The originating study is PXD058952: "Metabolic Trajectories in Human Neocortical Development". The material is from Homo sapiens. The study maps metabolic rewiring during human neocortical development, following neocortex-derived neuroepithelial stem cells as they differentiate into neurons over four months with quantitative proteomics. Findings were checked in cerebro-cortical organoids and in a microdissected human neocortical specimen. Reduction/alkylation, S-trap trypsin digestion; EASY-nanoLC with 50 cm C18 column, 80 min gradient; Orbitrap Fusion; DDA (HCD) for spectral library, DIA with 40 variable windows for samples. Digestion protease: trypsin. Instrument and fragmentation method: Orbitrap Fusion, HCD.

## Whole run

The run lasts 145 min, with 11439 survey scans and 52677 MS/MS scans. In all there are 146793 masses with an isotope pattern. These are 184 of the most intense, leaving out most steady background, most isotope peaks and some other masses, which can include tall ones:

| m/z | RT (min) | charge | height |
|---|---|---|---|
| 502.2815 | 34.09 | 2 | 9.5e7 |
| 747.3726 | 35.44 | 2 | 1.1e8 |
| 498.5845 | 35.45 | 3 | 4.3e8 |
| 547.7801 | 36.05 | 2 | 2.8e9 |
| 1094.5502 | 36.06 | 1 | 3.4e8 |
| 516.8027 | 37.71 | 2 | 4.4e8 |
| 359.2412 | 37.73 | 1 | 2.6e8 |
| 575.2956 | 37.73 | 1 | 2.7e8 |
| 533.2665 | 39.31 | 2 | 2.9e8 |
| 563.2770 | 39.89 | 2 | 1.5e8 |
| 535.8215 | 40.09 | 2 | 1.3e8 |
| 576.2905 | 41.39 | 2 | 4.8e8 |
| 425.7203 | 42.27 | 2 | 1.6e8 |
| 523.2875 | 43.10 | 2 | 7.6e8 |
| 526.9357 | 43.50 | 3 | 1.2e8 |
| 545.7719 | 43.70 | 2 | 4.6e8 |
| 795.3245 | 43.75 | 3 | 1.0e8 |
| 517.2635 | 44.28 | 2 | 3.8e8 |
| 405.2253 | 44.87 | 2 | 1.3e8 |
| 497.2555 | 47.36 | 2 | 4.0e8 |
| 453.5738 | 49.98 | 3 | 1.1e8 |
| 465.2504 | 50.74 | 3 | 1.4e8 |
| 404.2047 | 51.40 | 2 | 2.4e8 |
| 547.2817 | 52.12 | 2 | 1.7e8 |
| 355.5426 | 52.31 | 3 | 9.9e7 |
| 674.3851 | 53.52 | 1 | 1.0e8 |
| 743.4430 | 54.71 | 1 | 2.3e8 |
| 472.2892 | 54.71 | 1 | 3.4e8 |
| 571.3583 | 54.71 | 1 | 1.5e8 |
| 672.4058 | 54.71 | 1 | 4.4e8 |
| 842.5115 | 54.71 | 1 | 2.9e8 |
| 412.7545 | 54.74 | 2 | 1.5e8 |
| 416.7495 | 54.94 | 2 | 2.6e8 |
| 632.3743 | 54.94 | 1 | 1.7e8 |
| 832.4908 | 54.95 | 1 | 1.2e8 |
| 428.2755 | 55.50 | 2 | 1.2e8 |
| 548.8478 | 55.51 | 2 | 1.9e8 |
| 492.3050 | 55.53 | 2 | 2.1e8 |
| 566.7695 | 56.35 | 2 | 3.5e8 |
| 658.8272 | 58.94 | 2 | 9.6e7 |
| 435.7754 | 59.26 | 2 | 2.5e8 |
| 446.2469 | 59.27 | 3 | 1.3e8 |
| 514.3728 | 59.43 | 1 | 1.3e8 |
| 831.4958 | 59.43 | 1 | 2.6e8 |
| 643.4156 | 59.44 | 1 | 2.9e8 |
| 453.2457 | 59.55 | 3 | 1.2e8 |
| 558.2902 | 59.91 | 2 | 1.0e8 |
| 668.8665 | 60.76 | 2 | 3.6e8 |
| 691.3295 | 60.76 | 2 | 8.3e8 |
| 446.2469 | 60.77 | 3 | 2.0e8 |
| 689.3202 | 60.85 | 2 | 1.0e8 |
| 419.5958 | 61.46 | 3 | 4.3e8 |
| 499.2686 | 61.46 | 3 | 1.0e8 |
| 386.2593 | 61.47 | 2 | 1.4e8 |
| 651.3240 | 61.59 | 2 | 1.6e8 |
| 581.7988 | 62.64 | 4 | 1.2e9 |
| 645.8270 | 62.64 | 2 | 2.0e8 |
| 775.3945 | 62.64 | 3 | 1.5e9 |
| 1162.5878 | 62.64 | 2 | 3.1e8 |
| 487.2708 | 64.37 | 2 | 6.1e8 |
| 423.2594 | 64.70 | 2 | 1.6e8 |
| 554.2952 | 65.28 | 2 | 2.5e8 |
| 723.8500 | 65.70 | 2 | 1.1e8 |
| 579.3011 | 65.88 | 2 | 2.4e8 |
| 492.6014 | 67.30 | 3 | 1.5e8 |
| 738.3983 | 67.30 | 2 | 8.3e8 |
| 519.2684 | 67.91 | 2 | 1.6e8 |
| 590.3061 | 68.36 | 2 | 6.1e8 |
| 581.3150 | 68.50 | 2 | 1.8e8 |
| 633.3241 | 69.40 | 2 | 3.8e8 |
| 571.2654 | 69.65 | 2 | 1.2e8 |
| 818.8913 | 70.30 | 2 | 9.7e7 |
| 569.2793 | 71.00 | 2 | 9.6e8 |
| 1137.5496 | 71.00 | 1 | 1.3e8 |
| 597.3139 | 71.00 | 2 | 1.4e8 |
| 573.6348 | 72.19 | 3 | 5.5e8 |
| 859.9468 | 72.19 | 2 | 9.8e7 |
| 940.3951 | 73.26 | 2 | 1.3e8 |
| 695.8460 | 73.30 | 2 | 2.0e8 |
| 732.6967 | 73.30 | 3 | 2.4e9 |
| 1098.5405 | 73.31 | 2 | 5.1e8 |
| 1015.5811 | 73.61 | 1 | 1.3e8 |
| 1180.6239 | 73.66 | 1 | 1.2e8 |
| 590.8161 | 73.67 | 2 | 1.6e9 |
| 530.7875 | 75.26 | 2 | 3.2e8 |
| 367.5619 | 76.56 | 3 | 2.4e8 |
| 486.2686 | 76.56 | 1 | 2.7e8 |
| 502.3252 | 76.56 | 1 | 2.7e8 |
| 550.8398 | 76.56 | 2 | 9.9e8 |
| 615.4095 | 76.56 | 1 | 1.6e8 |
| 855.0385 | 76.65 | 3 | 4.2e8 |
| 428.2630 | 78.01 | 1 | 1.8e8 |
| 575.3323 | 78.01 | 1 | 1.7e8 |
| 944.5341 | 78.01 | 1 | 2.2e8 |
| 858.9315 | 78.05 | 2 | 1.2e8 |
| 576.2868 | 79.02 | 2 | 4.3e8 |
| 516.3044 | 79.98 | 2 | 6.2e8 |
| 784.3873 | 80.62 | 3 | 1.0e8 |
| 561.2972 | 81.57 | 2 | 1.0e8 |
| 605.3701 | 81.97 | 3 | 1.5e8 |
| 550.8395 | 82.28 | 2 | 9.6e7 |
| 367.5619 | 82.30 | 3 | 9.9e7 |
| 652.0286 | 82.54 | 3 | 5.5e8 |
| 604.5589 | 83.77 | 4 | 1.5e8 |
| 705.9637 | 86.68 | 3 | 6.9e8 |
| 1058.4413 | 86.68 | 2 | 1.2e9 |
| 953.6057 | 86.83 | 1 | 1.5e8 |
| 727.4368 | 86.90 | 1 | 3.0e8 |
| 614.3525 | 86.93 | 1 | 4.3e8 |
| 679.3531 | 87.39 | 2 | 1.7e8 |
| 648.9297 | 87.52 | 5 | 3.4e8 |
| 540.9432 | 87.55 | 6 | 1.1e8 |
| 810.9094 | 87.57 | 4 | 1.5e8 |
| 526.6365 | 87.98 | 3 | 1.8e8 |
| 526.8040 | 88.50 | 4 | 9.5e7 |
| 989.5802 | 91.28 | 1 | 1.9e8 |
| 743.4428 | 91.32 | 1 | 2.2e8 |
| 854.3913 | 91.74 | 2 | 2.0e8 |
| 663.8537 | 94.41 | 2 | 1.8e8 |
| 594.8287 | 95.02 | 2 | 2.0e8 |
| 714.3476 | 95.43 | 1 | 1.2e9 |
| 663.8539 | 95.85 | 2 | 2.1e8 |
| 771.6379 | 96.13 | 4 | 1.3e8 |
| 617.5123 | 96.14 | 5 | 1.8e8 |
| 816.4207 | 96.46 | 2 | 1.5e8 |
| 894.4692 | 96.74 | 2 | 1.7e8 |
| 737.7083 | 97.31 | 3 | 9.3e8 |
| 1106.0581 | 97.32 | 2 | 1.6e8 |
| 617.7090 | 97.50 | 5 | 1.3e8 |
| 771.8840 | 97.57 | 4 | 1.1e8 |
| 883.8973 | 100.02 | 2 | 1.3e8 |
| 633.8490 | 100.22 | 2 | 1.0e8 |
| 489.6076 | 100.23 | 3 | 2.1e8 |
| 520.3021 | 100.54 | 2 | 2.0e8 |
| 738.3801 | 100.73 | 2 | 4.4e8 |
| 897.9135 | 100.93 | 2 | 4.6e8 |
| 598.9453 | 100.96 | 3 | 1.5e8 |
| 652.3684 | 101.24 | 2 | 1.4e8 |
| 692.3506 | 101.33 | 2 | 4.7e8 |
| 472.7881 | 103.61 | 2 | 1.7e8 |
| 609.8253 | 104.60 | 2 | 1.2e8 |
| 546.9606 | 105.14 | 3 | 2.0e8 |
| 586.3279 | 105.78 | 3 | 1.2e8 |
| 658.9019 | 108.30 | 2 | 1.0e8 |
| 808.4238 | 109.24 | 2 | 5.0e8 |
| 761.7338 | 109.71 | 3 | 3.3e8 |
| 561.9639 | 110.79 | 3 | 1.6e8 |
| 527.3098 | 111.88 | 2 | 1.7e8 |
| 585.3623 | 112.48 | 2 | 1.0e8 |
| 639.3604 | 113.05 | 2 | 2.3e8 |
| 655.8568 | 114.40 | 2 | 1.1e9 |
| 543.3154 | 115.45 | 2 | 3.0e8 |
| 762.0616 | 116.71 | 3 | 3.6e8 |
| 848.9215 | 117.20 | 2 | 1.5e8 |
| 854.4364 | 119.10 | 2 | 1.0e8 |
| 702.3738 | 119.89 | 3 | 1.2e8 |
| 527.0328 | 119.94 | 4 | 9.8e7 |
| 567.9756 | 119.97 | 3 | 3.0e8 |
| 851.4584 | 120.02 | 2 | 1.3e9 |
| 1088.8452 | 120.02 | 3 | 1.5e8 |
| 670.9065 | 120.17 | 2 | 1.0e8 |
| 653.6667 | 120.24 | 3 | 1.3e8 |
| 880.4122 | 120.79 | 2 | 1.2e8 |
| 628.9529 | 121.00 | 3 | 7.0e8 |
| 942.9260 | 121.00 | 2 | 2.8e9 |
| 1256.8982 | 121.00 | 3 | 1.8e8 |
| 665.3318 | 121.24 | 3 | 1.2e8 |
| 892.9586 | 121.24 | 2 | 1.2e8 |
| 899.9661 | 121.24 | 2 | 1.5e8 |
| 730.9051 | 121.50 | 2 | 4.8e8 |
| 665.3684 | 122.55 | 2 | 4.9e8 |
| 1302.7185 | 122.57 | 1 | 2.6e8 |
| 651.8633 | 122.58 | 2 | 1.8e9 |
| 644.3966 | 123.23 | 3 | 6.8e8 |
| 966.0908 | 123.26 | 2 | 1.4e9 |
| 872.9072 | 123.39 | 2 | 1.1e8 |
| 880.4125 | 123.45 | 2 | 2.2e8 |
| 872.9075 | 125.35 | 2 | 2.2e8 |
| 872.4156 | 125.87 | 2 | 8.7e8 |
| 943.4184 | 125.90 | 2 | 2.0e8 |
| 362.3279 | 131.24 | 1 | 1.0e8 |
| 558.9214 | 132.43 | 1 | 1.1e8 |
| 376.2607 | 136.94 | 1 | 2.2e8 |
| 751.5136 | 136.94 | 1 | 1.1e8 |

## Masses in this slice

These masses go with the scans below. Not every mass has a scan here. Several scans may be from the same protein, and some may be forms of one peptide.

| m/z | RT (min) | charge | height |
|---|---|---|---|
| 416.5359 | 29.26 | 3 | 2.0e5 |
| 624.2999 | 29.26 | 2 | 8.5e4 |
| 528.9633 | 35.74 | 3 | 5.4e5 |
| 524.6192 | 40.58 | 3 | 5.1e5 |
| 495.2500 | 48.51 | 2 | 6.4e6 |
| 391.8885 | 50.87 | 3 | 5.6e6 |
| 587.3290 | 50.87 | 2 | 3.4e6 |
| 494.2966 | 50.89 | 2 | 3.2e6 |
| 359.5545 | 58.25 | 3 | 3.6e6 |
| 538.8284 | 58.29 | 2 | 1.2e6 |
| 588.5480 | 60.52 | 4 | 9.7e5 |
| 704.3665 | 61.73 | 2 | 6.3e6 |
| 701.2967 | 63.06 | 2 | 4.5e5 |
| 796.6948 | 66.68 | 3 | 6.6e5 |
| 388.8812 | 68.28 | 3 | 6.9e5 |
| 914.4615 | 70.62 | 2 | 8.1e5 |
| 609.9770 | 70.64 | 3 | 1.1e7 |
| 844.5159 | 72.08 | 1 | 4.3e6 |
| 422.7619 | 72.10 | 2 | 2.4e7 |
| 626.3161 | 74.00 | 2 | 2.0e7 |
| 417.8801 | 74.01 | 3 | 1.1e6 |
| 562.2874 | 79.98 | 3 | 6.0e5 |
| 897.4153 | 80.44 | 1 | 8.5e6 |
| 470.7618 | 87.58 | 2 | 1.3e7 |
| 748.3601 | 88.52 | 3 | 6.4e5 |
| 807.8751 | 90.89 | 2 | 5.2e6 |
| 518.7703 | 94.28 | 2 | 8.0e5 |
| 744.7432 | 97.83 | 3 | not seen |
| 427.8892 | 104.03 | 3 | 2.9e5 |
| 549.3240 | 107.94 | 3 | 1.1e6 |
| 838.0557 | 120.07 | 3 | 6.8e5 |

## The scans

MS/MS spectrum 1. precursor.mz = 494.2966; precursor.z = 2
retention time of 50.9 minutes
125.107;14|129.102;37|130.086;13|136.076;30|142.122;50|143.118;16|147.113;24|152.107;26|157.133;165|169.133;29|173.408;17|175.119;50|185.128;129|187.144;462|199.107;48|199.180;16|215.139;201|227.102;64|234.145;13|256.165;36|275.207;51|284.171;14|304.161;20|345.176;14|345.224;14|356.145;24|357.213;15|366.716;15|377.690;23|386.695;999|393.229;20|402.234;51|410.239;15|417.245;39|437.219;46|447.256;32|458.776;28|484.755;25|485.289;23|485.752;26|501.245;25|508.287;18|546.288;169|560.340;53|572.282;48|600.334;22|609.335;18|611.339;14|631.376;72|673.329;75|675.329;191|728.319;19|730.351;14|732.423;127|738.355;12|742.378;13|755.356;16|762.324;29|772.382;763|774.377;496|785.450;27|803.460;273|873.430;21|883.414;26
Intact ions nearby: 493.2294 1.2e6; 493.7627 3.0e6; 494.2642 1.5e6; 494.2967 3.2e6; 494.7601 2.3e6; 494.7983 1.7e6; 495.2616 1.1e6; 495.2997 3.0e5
Potential peptides: {"ALATALGDKK": 0.99}
Annotated peaks: 803.46 y8, 157.13 a2, 185.13 b2, 732.42 y7, 631.38 y6, 560.34 y5, 275.21 y2, 402.23 y8^2, 129.10 y1-18, 256.17 b3, 447.26 y4, 458.78 y9^2, 785.45 y8-18, 147.11 y1, 485.29 prec-18^2, 393.23 y8-18^2, 357.21 b4, 410.24 b5-18, 366.72 y7^2, 130.09 y1-17

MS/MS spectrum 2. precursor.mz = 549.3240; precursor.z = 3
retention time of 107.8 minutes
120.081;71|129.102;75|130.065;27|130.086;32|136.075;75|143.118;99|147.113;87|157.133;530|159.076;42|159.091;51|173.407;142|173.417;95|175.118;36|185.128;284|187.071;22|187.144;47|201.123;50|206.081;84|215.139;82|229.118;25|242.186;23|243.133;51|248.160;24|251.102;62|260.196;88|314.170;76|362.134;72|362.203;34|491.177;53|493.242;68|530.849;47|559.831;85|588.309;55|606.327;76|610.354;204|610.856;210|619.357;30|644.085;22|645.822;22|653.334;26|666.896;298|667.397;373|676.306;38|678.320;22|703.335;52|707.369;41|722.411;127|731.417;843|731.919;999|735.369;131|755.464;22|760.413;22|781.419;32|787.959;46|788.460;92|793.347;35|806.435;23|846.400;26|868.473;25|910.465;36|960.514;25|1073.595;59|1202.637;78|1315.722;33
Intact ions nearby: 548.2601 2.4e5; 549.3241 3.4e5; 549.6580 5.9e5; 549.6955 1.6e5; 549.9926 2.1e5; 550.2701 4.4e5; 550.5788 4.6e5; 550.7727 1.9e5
Potential peptides: {"ALELTGLK[Methyl]VFGNEIK": 0.85}
Annotated peaks: 731.92 y13^2 13C, 731.42 y13^2, 157.13 a2, 667.40 y12^2 13C, 666.90 y12^2, 185.13 b2, 610.86 y11^2 13C, 610.35 y11^2, 722.41 y13-18^2, 260.20 y2, 147.11 y1, 559.83 y10^2, 215.14 int(LT), 314.17 b3, 129.10 y1-18, 120.08 F immonium, 243.13 int(LE), 187.14 int(LT-28), 787.96 y14^2, 159.08 int(TG), 707.37 y6, 130.09 y1-17, 806.44 y7, 242.19 y2-18

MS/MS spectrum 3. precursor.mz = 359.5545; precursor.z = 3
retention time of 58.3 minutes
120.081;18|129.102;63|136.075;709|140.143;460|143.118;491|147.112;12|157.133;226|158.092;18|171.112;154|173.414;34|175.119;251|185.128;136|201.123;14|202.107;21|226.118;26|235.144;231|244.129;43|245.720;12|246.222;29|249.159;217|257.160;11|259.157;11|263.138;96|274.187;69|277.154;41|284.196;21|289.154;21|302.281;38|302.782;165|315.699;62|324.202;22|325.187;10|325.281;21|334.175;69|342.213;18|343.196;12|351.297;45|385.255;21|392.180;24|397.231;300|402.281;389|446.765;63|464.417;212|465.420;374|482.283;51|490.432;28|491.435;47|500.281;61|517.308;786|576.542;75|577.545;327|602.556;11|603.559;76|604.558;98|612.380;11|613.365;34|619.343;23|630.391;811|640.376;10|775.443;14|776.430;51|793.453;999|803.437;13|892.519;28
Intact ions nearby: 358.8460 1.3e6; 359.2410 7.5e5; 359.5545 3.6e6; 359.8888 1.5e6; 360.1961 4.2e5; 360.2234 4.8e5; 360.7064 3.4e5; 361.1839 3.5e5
Potential peptides: {"LAVYIDKVR": 0.99}
Annotated peaks: 793.45 y6, 630.39 y5, 517.31 y4, 136.08 Y immonium, 143.12 int(AV-28), 402.28 y3, 397.23 y6^2, 175.12 y1, 235.14 int(VY-28), 157.13 a2, 249.16 int(YI-28), 171.11 int(AV), 185.13 b2, 263.14 int(VY), 274.19 y2, 334.18 int(AVY), 446.77 y7^2, 315.70 y5^2, 500.28 y4-17, 482.28 y8^2, 776.43 y6-17, 244.13 int(DK), 277.15 int(YI), 613.37 y5-17, 892.52 y7, 392.18 int(YID), 385.26 y3-17, 284.20 b3, 158.09 y1-17, 775.44 y6-18, 343.20 int(DKV), 612.38 y5-18, 259.16 y4^2, 257.16 y2-17

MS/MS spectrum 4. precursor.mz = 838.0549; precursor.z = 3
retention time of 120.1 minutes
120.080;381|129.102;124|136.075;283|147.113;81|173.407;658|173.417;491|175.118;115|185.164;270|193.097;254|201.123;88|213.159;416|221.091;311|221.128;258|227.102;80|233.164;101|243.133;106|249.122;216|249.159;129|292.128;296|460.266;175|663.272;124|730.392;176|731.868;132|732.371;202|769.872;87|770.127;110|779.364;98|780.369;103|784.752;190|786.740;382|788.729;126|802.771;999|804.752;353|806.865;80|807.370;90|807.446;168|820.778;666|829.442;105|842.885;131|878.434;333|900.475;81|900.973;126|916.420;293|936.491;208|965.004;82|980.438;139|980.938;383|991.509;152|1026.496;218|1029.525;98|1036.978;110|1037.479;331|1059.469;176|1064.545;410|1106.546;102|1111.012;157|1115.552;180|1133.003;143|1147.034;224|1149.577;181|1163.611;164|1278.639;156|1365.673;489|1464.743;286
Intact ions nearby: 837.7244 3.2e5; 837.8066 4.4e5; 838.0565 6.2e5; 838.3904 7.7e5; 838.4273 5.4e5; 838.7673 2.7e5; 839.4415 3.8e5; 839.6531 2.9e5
Potential peptides: {"GYAFIEFASFEDAKEALNSC[Carbamidomethyl]N[Deamidated]K": 0.55, "GYAFIEFASFEDAKEALN[Deamidated]SC[Carbamidomethyl]NK": 0.30}
Same sequence; the site is what is uncertain.
Annotated peaks (first sequence): 980.94 y17^2, 120.08 F immonium, 1037.48 y18^2, 221.09 b2, 292.13 b3, 916.42 y16^2, 136.08 Y immonium, 193.10 a2, 1111.01 y19^2, 842.89 y15^2, 129.10 y1-18, 1036.98 b19-18^2, 780.37 b14-17^2, 807.37 y7, 147.11 y1

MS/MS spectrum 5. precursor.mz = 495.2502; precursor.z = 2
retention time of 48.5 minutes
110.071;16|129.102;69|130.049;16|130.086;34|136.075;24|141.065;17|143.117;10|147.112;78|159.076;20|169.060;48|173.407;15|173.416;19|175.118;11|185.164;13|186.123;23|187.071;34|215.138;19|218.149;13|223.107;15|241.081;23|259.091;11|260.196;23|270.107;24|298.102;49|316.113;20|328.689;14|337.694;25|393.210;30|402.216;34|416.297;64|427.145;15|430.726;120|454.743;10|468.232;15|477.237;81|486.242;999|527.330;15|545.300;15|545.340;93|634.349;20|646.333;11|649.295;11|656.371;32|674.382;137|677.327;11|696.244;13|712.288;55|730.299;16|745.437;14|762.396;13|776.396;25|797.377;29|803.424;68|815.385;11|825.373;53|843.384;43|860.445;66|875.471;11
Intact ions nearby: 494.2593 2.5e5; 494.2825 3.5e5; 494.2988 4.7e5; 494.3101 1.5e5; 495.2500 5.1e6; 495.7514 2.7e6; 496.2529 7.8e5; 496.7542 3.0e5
Potential peptides: {"EGEEERLK": 0.99}
Annotated peaks: 486.24 prec-18^2, 674.38 y5, 430.73 y7^2, 545.34 y4, 147.11 y1, 129.10 y1-18, 803.42 y6, 860.45 y7, 416.30 y3, 712.29 b6-18, 825.37 b7-18, 298.10 b3-18, 169.06 b2-18, 843.38 b7, 402.22 y6^2, 130.09 y1-17, 187.07 b2, 656.37 y5-18, 393.21 y6-18^2, 337.69 y5^2, 260.20 y2, 241.08 int(EE-18), 159.08 a2, 316.11 b3, 730.30 b6, 427.15 b4-18, 527.33 y4-18, 328.69 y5-18^2, 259.09 int(EE), 815.39 a7

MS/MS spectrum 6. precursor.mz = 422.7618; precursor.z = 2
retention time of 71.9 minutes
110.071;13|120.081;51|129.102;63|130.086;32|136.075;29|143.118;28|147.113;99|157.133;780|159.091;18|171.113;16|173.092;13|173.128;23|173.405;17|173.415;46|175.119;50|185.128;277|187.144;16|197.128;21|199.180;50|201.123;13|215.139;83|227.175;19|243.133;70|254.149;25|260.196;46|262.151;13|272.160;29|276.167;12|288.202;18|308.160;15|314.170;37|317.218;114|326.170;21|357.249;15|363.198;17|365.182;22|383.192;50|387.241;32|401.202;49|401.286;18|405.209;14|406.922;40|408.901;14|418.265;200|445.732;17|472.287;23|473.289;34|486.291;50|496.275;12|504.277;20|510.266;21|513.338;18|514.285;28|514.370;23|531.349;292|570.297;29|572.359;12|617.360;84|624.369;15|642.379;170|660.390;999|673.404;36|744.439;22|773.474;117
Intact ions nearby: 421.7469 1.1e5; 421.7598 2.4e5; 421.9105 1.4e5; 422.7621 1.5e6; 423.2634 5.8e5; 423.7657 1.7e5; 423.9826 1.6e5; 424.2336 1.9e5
Relative to scan 2, this peptide measures about 801.44 Da lighter. The peaks in common include that scan's b2, b3, y1 and y2. Moved by the same mass, divided by the ion's charge: that scan's y14^2 to 387.24 (y7^2 here).
Potential peptides: {"ALELTGLK": 0.99}
Annotated peaks: 660.39 y6, 157.13 a2, 531.35 y5, 185.13 b2, 418.27 y4, 642.38 y6-18, 773.47 y7, 317.22 y3, 147.11 y1, 215.14 int(LT), 243.13 int(LE), 129.10 y1-18, 401.20 int(ELTG), 260.20 y2, 314.17 b3, 130.09 y1-17, 387.24 y7^2, 272.16 int(LTG), 143.12 int(GL-28), 254.15 int(LTG-18), 197.13 int(LT-18), 513.34 y5-18, 171.11 int(GL), 187.14 int(LT-28), 201.12 y4-17^2

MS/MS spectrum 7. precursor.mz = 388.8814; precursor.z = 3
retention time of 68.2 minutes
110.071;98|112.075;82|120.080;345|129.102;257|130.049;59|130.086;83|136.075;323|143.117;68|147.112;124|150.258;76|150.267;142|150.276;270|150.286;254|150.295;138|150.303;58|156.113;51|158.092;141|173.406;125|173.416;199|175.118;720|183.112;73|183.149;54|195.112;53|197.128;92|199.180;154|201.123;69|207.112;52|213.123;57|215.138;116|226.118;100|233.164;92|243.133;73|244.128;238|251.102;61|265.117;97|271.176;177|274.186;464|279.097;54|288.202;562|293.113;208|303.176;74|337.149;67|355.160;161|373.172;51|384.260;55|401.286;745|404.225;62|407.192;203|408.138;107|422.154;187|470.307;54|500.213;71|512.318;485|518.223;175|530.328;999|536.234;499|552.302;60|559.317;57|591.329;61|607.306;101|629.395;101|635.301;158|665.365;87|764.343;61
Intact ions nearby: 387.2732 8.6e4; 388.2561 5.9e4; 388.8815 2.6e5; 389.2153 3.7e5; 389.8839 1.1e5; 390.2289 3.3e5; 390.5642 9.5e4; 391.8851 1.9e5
Potential peptides: {"KDYEVELLR": 0.99}
Annotated peaks: 530.33 y4, 401.29 y3, 175.12 y1, 288.20 y2, 536.23 b4, 512.32 y4-18, 136.08 Y immonium, 244.13 b2, 293.11 int(YE), 407.19 b3, 271.18 y2-17, 518.22 b4-18, 635.30 b5, 158.09 y1-17, 215.14 int(EL-28), 408.14 int(DYE), 607.31 a5, 629.40 y5, 226.12 b2-18, 265.12 int(YE-28), 243.13 int(EL), 251.10 int(DY-28), 764.34 b6, 384.26 y3-17, 279.10 int(DY)

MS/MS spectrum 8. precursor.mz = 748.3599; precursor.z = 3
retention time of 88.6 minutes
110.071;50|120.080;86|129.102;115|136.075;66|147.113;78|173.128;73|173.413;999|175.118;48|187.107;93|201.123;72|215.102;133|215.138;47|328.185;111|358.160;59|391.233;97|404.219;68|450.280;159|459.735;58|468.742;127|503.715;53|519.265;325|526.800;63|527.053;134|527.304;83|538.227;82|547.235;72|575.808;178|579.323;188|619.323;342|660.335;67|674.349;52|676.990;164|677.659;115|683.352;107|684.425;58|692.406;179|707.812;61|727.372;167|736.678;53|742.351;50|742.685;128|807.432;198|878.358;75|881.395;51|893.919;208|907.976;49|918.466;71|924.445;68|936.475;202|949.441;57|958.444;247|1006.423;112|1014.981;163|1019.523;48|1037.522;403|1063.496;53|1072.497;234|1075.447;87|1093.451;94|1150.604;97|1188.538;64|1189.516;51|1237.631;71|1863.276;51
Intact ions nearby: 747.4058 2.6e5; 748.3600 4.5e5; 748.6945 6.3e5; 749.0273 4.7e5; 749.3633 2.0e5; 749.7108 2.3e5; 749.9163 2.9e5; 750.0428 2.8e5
Potential peptides: {"VDLENRC[Trioxidation]QSLTEDLEFRK": 0.90}
Annotated peaks: 1037.52 y8, 619.32 y10^2, 519.27 y8^2, 958.44 y15^2, 1072.50 y17^2, 893.92 y14^2, 936.48 y7, 807.43 y6, 579.32 y4, 692.41 y5, 575.81 y9^2, 727.37 b6, 676.99 y16^3, 1014.98 y16^2, 450.28 y3, 215.10 b2, 742.69 prec-17^3, 468.74 y7^2, 129.10 y1-18, 1006.42 b8, 328.19 b3, 683.35 y11^2, 1150.60 y9, 1093.45 b9, 187.11 a2, 1075.45 b9-18, 120.08 F immonium, 538.23 b9-18^2, 147.11 y1, 878.36 b7, 173.13 int(SL-28), 547.24 b9^2, 201.12 int(SL), 918.47 y7-18, 1237.63 y10, 404.22 y6^2, 1188.54 b10-18, 358.16 int(DLE), 459.74 y7-18^2, 949.44 y15-18^2, 1063.50 y17-18^2, 503.72 b8^2, 674.35 y11-18^2, 1189.52 b10-17, 742.35 prec-18^3, 215.14 int(LT)

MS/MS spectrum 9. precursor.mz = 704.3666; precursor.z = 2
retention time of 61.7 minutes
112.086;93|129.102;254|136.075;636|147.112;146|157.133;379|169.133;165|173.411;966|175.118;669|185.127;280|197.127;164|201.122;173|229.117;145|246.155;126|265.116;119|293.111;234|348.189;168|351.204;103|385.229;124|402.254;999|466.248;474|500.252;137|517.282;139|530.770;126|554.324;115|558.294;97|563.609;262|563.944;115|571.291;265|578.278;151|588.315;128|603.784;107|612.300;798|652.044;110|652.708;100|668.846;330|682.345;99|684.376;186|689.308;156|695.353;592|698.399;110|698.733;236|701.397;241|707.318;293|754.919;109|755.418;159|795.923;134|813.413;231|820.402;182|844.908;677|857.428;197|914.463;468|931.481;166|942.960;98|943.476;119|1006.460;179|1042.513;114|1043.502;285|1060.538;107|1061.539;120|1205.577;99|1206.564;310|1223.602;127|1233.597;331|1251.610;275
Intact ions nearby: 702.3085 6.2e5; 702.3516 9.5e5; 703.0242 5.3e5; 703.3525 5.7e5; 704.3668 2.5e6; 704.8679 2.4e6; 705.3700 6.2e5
Potential peptides: {"ALYETELADARR": 0.99}
Annotated peaks: 402.25 y3, 612.30 y10^2, 175.12 y1, 136.08 Y immonium, 695.35 prec-18^2, 466.25 y8^2, 914.46 y8-17, 157.13 a2, 1233.60 b11, 668.85 y11^2, 1206.56 y10-17, 707.32 b6, 1043.50 y9-17, 185.13 b2, 571.29 y5-17, 701.40 y6, 293.11 int(YE), 813.41 y7-17, 684.38 y6-17, 820.40 b7, 1006.46 b9, 348.19 b3, 931.48 y8, 689.31 b6-18, 578.28 b5, 517.28 y4, 500.25 y4-17, 588.32 y5, 1223.60 y10, 530.77 y9^2, 385.23 y3-17, 1061.54 y9 13C, 265.12 int(YE-28), 1042.51 y9-18, 1060.54 y9, 603.78 y10-17^2, 351.20 y6^2, 1205.58 y10-18, 112.09 R-17 immonium

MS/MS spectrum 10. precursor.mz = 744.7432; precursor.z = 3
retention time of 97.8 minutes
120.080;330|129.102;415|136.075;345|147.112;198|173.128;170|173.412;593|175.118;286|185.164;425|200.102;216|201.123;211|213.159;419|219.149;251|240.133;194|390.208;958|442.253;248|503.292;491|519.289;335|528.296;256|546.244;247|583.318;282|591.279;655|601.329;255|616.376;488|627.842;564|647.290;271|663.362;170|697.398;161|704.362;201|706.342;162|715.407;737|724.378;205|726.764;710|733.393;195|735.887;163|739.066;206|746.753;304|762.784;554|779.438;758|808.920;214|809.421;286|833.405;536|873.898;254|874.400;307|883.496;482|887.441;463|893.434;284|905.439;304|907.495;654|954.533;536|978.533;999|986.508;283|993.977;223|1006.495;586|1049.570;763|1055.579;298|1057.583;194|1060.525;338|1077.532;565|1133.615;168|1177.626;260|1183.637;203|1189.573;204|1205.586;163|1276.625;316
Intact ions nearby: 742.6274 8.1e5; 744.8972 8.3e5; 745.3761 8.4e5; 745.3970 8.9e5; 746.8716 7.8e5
Potential peptides: {"RVTITGSPAATQAAQYLISQR": 0.99}
Annotated peaks: 978.53 y8, 390.21 y3, 1049.57 y9, 779.44 y6, 715.41 b7, 907.50 y7, 627.84 b13^2, 954.53 b10, 503.29 y4, 616.38 y5, 883.50 b9, 136.08 Y immonium, 519.29 b11-18^2, 120.08 b2-17^2, 1055.58 b11, 809.42 b16^2 13C, 175.12 y1, 583.32 b12-18^2, 1177.63 y10, 528.30 b11^2, 442.25 b9^2, 200.10 int(QA), 808.92 b16^2, 201.12 int(VT), 739.07 prec-17^3, 1183.64 b12, 240.13 int(PAA), 663.36 b14^2, 173.13 int(VT-28), 697.40 b7-18

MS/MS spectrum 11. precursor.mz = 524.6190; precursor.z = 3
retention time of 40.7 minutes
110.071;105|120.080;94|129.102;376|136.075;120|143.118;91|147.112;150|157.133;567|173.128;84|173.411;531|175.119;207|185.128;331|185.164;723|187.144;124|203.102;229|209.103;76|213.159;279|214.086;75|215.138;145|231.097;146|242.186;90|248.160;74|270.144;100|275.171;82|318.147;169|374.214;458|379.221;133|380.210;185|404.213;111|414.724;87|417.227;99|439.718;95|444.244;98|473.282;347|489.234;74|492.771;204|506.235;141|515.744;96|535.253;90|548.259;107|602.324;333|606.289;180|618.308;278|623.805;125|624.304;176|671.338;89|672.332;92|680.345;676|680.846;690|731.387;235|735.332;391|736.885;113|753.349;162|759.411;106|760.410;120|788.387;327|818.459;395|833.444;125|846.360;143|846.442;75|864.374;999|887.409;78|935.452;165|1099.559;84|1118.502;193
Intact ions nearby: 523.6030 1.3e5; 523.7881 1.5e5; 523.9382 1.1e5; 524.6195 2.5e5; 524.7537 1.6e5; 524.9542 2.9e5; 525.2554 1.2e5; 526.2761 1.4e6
Potential peptides: {"VILKN[Deamidated]SQGEEVAQR": 0.80, "VILKNSQ[Deamidated]GEEVAQR": 0.15}
Same sequence; the site is what is uncertain.
Annotated peaks (first sequence): 185.16 a2, 680.85 y12^2 13C, 680.35 y12^2, 374.21 y3, 473.28 y4, 602.32 y5, 788.39 y7, 213.16 b2, 175.12 y1, 1118.50 y10, 624.30 y11^2 13C, 623.81 y11^2, 736.89 y13^2, 444.24 int(LKN[Deamidated]S), 671.34 y12-18^2, 1099.56 b10

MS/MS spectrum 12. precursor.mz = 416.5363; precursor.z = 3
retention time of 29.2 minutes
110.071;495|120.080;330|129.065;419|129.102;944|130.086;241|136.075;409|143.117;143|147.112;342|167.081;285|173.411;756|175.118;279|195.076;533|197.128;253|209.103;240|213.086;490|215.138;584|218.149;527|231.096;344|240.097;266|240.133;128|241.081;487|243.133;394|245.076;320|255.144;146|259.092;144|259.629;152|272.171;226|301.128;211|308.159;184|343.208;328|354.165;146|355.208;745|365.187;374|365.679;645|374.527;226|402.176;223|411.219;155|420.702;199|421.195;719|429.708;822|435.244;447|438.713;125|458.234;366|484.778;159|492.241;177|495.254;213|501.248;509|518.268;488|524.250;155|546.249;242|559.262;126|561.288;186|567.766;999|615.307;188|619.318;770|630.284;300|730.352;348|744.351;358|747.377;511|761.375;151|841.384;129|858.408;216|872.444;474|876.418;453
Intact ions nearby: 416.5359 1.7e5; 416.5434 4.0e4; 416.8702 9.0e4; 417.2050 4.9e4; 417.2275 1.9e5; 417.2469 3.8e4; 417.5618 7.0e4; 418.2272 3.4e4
Potential peptides: {"EELEQTYHAK": 0.99}
Annotated peaks: 129.10 y1-18, 429.71 y7-18^2, 619.32 y5, 355.21 y3, 365.68 y6-17^2, 215.14 int(EL-28), 218.15 y2, 747.38 y6, 501.25 y4-17, 110.07 H immonium, 518.27 y4, 241.08 b2-18, 876.42 y7, 136.08 Y immonium, 243.13 int(EL), 365.19 y6-18^2, 730.35 y6-17, 231.10 a2, 147.11 y1, 130.09 y1-17, 209.10 int(HA), 402.18 int(TYH), 858.41 y7-18, 495.25 y8^2, 301.13 int(YH), 354.17 b3-18, 259.09 b2, 438.71 y7^2

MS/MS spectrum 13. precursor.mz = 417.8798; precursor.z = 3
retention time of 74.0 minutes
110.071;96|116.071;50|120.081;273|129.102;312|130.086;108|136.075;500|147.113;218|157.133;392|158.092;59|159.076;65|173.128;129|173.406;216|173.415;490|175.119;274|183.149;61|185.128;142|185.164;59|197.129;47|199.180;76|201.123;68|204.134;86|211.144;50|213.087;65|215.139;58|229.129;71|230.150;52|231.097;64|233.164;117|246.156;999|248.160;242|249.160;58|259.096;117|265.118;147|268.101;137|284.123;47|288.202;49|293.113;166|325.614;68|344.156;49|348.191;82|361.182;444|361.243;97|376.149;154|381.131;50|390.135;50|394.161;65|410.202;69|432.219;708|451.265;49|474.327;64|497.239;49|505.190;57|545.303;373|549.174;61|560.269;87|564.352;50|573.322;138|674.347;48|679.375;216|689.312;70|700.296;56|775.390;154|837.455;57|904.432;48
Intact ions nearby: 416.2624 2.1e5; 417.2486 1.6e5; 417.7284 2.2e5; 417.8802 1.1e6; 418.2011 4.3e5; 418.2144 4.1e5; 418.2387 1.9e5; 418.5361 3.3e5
Against scan 9, the neutral mass is about 156.10 Da lighter. The peaks in common include scan 9's b2, b3 and y1. Moved by the same mass: scan 9's y3 to 246.16 (y2 here), y4 to 361.18 (y3 here), y5 to 432.22 (y4 here), y6 to 545.30 (y5 here), y8 to 775.39 (y7 here).
Potential peptides: {"ALYETELADAR": 0.99}
Annotated peaks: 246.16 y2, 432.22 y4, 136.08 Y immonium, 361.18 y3, 157.13 a2, 545.30 y5, 175.12 y1, 293.11 int(YE), 376.15 int(YET-18), 775.39 y7, 265.12 int(YE-28), 185.13 b2, 560.27 b5-18, 348.19 b3, 229.13 y2-17, 689.31 b6-18, 394.16 int(YET), 213.09 int(ET-18), 231.10 int(ET), 158.09 y1-17, 344.16 y3-17, 904.43 y8, 674.35 y6

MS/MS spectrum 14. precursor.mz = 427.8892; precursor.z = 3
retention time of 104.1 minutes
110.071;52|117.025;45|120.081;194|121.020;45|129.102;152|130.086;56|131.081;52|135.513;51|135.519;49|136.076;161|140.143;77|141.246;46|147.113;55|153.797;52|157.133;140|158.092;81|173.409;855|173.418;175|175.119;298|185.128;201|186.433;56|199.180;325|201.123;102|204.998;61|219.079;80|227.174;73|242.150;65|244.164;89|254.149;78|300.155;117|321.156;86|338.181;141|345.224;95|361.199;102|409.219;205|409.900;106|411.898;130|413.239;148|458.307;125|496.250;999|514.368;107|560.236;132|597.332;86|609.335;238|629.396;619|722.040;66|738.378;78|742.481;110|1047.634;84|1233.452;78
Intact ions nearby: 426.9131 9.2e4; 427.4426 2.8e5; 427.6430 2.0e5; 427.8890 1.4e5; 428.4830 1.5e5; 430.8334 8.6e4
Potential peptides: {"LALDMEISAYR": 0.99}
Annotated peaks: 496.25 y4, 175.12 y1, 609.34 y5, 409.22 y3, 185.13 b2, 136.08 Y immonium, 413.24 b4, 338.18 y2, 157.13 a2, 300.16 int(ALD), 321.16 y2-17, 158.09 y1-17, 738.38 y6

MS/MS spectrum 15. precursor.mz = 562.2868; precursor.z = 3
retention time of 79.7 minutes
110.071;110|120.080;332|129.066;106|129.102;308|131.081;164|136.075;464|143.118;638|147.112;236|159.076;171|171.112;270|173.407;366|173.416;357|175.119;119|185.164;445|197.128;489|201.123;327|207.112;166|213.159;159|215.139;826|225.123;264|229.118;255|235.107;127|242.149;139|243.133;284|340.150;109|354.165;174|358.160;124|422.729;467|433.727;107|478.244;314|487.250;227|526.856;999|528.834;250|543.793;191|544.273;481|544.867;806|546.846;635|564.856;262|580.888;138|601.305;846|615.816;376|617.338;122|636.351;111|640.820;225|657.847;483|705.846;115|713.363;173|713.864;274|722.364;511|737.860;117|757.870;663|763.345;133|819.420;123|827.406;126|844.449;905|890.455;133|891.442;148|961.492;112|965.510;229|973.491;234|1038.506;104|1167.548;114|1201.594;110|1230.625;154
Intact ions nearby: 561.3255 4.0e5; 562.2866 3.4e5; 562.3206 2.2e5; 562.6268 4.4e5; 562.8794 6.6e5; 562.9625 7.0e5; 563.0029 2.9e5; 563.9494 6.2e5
Potential peptides: {"GIAYIEFKTEADAEK": 0.99}
Annotated peaks: 757.87 y13^2, 143.12 a2, 136.08 Y immonium, 120.08 F immonium, 129.10 y1-18, 171.11 b2, 147.11 y1, 640.82 y11^2, 891.44 y8, 242.15 b3, 763.35 y7, 1167.55 y10, 1038.51 y9

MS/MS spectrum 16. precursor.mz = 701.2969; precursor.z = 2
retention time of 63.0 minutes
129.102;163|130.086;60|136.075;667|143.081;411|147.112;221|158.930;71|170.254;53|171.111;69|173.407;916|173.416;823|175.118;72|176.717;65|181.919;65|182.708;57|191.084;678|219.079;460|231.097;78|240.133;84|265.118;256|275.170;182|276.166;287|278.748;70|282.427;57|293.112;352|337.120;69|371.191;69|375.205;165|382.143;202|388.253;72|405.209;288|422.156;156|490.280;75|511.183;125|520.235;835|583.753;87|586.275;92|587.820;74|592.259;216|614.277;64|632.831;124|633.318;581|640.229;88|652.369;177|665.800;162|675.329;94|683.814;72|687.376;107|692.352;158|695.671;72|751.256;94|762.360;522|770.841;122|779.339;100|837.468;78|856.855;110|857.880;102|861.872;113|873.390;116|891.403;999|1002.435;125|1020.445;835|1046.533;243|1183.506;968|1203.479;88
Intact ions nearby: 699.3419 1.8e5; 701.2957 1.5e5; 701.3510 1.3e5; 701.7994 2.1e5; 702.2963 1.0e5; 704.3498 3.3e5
Potential peptides: {"SMYEEEIN[Deamidated]ETR": 0.99}
Annotated peaks: 891.40 y7, 1183.51 y9, 1020.45 y8, 520.24 y4, 191.08 a2, 136.08 Y immonium, 633.32 y5, 762.36 y6, 219.08 b2, 293.11 int(YE), 405.21 y3, 276.17 y2, 265.12 int(YE-28), 592.26 y9^2, 382.14 b3, 422.16 int(YEE), 511.18 b4, 1002.44 y8-18, 873.39 y7-18, 751.26 b6-18, 640.23 b5, 231.10 int(ET), 175.12 y1

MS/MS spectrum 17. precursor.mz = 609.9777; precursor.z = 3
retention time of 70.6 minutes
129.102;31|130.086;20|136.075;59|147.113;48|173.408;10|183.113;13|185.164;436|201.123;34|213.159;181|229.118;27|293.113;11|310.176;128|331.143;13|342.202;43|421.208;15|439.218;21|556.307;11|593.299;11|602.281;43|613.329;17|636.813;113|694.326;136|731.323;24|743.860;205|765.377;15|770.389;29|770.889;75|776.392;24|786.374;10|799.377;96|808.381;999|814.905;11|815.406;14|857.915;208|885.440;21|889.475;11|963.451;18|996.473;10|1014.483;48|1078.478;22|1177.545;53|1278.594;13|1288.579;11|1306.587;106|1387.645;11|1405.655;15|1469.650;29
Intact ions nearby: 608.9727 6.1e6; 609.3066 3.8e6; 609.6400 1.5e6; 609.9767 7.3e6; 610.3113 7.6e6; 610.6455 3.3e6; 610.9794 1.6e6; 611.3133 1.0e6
Potential peptides: {"LVEVDSGRQIEYEYK": 0.99}
Annotated peaks: 808.38 y13^2, 185.16 a2, 857.92 y14^2, 743.86 y12^2, 213.16 b2, 694.33 y11^2, 310.18 y2, 636.81 y10^2, 799.38 y13-18^2, 136.08 Y immonium, 147.11 y1, 602.28 y4, 342.20 b3, 201.12 int(VE-28), 129.10 y1-18, 229.12 int(VE), 731.32 y5, 439.22 y3, 130.09 y1-17, 421.21 y3-18, 1387.65 y11, 293.11 int(EY), 593.30 y9^2

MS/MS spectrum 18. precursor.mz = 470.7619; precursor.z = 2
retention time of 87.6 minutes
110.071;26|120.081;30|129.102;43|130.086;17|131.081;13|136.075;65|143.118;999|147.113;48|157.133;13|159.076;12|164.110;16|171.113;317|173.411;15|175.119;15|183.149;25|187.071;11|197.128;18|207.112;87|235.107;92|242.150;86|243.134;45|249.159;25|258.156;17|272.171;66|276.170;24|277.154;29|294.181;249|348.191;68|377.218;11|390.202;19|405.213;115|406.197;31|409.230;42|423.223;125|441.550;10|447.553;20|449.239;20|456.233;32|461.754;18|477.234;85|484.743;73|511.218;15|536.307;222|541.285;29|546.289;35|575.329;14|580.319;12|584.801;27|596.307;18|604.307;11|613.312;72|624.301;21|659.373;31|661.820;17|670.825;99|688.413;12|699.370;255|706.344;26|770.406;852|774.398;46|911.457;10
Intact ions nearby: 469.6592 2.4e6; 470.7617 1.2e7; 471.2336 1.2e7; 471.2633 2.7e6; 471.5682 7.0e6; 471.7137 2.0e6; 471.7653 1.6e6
Relative to scan 15, the neutral mass is about 744.33 Da lighter. Shared peaks include scan 15's b2, b3 and y1. Moved by the same mass: scan 15's y9 to 294.18 (y2 here), y10 to 423.22 (y3 here).
Potential peptides: {"GIAYIEFK": 0.99}
Annotated peaks: 143.12 a2, 770.41 y6, 171.11 b2, 699.37 y5, 294.18 y2, 536.31 y4, 423.22 y3, 405.21 b4, 235.11 int(AY), 207.11 int(AY-28), 242.15 b3, 477.23 int(AYIE), 348.19 int(IAY), 136.08 Y immonium, 147.11 y1, 243.13 int(IE), 129.10 y1-18, 406.20 y3-17, 120.08 F immonium, 277.15 y2-17, 276.17 y2-18, 390.20 int(IEF), 461.75 prec-18^2, 130.09 y1-17, 377.22 a4

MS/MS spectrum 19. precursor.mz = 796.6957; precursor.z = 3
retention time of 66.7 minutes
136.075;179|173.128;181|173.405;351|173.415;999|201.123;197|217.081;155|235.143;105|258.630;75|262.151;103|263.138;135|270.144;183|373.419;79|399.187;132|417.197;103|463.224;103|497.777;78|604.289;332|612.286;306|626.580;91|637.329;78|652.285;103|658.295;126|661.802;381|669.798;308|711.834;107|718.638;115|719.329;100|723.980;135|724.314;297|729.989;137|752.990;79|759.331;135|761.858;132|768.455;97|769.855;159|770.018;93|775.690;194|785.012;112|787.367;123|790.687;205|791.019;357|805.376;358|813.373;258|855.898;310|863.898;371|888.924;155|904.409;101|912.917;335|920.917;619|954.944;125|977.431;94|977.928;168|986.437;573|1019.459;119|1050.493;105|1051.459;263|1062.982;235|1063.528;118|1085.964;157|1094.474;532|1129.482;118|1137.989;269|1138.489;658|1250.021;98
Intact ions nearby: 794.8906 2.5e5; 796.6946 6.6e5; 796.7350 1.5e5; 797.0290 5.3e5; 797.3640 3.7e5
Potential peptides: {"LSSEMNTSTVN[Deamidated]SAREELM[Oxidation]ESR": 0.90}
Annotated peaks: 1138.49 y20^2 13C, 920.92 y16^2, 986.44 y17^2, 1094.47 y19^2, 863.90 y15^2, 791.02 prec-17^3, 669.80 y11^2, 612.29 y10^2, 1137.99 y20^2, 813.37 y14^2, 790.69 prec-18^3, 201.12 b2, 270.14 b3-18, 173.13 a2, 977.93 y17-17^2, 769.86 y13^2, 1085.96 y19-17^2, 217.08 int(SE), 888.92 y16-64^2, 729.99 y19^3, 399.19 b4-18, 1129.48 y20-17^2, 262.15 y2, 417.20 b4, 719.33 y12^2, 977.43 y17-18^2

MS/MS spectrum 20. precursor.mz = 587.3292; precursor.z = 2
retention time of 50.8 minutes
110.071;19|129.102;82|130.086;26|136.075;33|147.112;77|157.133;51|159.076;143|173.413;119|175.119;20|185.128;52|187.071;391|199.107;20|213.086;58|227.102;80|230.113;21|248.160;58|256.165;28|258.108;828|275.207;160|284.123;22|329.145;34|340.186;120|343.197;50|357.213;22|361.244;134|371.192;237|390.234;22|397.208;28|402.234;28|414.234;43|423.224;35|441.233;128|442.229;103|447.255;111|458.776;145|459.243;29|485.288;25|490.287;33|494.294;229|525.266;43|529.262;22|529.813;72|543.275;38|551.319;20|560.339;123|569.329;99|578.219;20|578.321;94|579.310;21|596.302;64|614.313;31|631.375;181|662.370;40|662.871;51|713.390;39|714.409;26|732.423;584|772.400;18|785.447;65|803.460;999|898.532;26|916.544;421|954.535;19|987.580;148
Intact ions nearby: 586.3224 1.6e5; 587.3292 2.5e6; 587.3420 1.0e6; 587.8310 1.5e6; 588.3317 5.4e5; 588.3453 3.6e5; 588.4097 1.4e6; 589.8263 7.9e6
Relative to scan 1, the neutral mass is about 186.07 Da heavier. The two peak together, so the shorter may have broken off the longer in the ion source. The peaks in common include scan 1's y2, y4, y5, y6, y7, y8, y8^2 and y9^2. Moved by the same mass: scan 1's b2 to 371.19 (b4 here), b3 to 442.23 (b5 here), b4 to 543.28 (b6 here).
Potential peptides: {"DAALATALGDKK": 0.99}
Annotated peaks: 803.46 y8, 258.11 b3, 732.42 y7, 916.54 y9, 187.07 b2, 371.19 b4, 494.29 y10^2, 631.38 y6, 275.21 y2, 987.58 y10, 458.78 y9^2, 159.08 a2, 560.34 y5, 447.26 y4, 442.23 b5, 578.32 prec-18^2, 129.10 y1-18, 147.11 y1, 529.81 y11^2, 785.45 y8-18, 596.30 b7-18, 185.13 int(AL), 157.13 int(AL-28), 343.20 a4, 414.23 a5, 525.27 b6-18, 543.28 b6, 614.31 b7, 402.23 y8^2, 256.17 int(AAL), 714.41 y7-18, 130.09 y1-17, 898.53 y9-18, 485.29 y10-18^2, 390.23 y3, 357.21 int(ALAT), 230.11 a3

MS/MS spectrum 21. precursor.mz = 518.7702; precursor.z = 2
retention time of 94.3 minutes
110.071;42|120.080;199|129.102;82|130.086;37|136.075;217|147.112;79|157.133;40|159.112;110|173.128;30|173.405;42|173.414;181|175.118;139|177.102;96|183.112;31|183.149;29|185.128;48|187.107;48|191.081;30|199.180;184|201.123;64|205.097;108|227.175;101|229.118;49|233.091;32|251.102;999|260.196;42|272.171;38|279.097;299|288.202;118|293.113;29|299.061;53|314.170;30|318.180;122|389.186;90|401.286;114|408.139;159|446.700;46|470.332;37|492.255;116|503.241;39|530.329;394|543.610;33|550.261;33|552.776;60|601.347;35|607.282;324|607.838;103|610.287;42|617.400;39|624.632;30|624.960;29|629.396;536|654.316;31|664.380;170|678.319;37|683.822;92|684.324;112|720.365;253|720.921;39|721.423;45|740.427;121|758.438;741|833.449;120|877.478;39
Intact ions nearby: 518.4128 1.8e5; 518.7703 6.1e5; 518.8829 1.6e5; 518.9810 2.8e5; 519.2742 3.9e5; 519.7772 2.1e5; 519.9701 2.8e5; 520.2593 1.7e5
Relative to scan 7, the neutral mass is about 128.10 Da lighter. Shared peaks include scan 7's y1, y2, y3, y4 and y5. Shifted by that mass: scan 7's b3 to 279.10 (b2 here), b4 to 408.14 (b3 here).
Potential peptides: {"DYEVELLR": 0.99}
Annotated peaks: 251.10 a2, 758.44 y6, 629.40 y5, 530.33 y4, 279.10 b2, 136.08 Y immonium, 199.18 int(LL-28), 408.14 b3, 175.12 y1, 740.43 y6-18, 288.20 y2, 401.29 y3, 227.18 int(LL), 201.12 int(EV-28), 229.12 int(EV), 293.11 int(YE)

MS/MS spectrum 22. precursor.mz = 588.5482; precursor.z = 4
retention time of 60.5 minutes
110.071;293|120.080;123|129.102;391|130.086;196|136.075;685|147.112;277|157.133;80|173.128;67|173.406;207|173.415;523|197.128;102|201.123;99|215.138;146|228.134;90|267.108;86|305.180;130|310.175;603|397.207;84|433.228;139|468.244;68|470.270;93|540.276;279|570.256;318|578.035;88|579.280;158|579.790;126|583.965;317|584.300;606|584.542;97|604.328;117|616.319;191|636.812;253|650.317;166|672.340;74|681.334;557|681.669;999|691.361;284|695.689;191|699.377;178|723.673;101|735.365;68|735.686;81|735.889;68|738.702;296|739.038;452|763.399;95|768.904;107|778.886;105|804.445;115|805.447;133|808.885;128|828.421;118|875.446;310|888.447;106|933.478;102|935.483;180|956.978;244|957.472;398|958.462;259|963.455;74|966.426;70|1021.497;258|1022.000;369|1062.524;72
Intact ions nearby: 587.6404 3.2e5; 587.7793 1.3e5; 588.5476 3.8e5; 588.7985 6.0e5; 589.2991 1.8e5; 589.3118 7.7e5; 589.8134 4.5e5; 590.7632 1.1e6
Compared with scan 17, this peptide measures about 523.25 Da heavier. Shared peaks include that scan's y1, y2 and y10^2.
Potential peptides: {"HETRLVEVDSGRQIEYEYK": 0.90}
Annotated peaks: 681.67 b17^3 13C, 136.08 Y immonium, 584.30 b15^3 13C, 310.18 y2, 681.33 b17^3, 739.04 y18^3 13C, 957.47 b16^2 13C, 129.10 y1-18, 1022.00 b17^2 13C, 583.97 b15^3, 875.45 b15^2, 738.70 y18^3, 110.07 H immonium, 540.28 b9^2, 147.11 y1, 1021.50 b17^2, 636.81 y10^2, 956.98 b16^2, 130.09 y1-17, 695.69 y17^3, 433.23 b7^2, 267.11 b2, 735.69 b18^3, 1062.52 b9-17
Probable second peptide in the scan: EITALAPSTM[Oxidation]K [z=2] - 579.28 y5, 650.32 y6, 763.40 y7, 935.48 y9

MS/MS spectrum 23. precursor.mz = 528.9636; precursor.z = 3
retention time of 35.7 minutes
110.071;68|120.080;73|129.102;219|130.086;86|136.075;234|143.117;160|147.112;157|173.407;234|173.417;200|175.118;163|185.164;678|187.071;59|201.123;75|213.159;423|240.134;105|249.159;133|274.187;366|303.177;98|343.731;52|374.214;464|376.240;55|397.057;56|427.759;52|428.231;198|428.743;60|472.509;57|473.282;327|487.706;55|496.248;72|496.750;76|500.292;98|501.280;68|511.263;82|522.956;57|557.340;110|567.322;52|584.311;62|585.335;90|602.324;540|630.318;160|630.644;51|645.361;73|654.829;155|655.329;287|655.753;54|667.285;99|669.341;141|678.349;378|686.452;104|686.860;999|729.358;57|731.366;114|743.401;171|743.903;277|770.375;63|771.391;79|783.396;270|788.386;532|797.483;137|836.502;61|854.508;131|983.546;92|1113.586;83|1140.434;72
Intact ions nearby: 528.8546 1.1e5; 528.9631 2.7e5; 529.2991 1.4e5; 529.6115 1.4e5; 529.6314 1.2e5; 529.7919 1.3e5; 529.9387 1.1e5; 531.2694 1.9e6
Potential peptides: {"VILK[Methyl]NSQGEEVAQR": 0.85}
Annotated peaks: 686.86 y12^2, 185.16 a2, 602.32 y5, 788.39 y7, 374.21 y3, 213.16 b2, 678.35 y12-17^2, 473.28 y4, 743.90 y13^2 13C, 743.40 y13^2, 175.12 y1, 630.32 y11^2, 797.48 b7, 854.51 b8, 731.37 y6, 303.18 y2, 983.55 b9, 770.38 y7-18, 584.31 y5-18, 836.50 b8-18, 187.07 int(GE), 522.96 prec-18^3, 427.76 b8^2

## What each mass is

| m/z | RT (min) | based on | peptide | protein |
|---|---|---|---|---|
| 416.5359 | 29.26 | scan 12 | EELEQTYHAK | LMNB1 |
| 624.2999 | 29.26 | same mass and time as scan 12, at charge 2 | EELEQTYHAK | LMNB1 |
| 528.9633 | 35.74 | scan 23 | VILK[Methyl]NSQGEEVAQR | LMNB1 |
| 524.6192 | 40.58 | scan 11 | VILKN[Deamidated]SQGEEVAQR (site uncertain) | LMNB1 |
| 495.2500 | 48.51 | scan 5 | EGEEERLK | LMNB1 (or a close relative) |
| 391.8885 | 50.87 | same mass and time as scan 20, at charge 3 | DAALATALGDKK | LMNB1 |
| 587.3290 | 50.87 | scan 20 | DAALATALGDKK | LMNB1 |
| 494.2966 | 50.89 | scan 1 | ALATALGDKK | LMNB1 |
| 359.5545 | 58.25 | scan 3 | LAVYIDKVR | LMNB1 |
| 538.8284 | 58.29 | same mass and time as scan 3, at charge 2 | LAVYIDKVR | LMNB1 |
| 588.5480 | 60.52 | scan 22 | HETRLVEVDSGRQIEYEYK | LMNB1 |
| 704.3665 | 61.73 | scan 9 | ALYETELADARR | LMNB1 |
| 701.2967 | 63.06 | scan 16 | SMYEEEIN[Deamidated]ETR | LMNB1 |
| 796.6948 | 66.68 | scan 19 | LSSEMNTSTVN[Deamidated]SAREELM[Oxidation]ESR | LMNB1 |
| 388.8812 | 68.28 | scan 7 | KDYEVELLR | UBTF |
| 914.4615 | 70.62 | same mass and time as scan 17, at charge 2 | LVEVDSGRQIEYEYK | LMNB1 |
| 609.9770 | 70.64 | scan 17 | LVEVDSGRQIEYEYK | LMNB1 |
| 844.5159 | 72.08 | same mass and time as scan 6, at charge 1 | ALELTGLK | NCL |
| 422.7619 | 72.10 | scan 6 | ALELTGLK | NCL |
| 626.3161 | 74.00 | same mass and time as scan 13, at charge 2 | ALYETELADAR | LMNB1 |
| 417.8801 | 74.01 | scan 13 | ALYETELADAR | LMNB1 |
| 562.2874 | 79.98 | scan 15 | GIAYIEFKTEADAEK | NCL |
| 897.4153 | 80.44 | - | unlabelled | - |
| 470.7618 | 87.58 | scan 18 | GIAYIEFK | NCL |
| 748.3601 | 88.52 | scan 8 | VDLENRC[Trioxidation]QSLTEDLEFRK | LMNB1 |
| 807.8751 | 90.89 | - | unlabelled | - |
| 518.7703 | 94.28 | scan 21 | DYEVELLR | UBTF |
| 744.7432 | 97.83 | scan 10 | RVTITGSPAATQAAQYLISQR | NOVA2 |
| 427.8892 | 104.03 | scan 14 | LALDMEISAYR | LMNB1 |
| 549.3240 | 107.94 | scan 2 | ALELTGLK[Methyl]VFGNEIK | NCL |
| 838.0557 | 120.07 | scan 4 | GYAFIEFASFEDAKEALNSC[Carbamidomethyl]N[Deamidated]K (site uncertain) | NCL |

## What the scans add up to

- Scans 1, 3, 5, 8, 9, 11, 12, 13, 14, 16, 17, 19, 20, 22 and 23: 14 peptides of Lamin-B1 (LMNB1, P20700). These scans cover residues 43-51, 80-91, 146-157, 192-220, 223-241, 262-271, 277-297, 368-378, 382-389 and 529-542 of its 586 residues. 1 of the peptides could also come from a close relative.
- Scans 2, 4, 6, 15 and 18: 5 peptides of Nucleolin (NCL, P19338). These scans cover residues 363-377, 430-444 and 524-545 of its 710 residues.
- Scans 7 and 21: 2 peptides of Nucleolar transcription factor 1 (UBTF, P17480). These scans cover residues 352-360 of its 764 residues.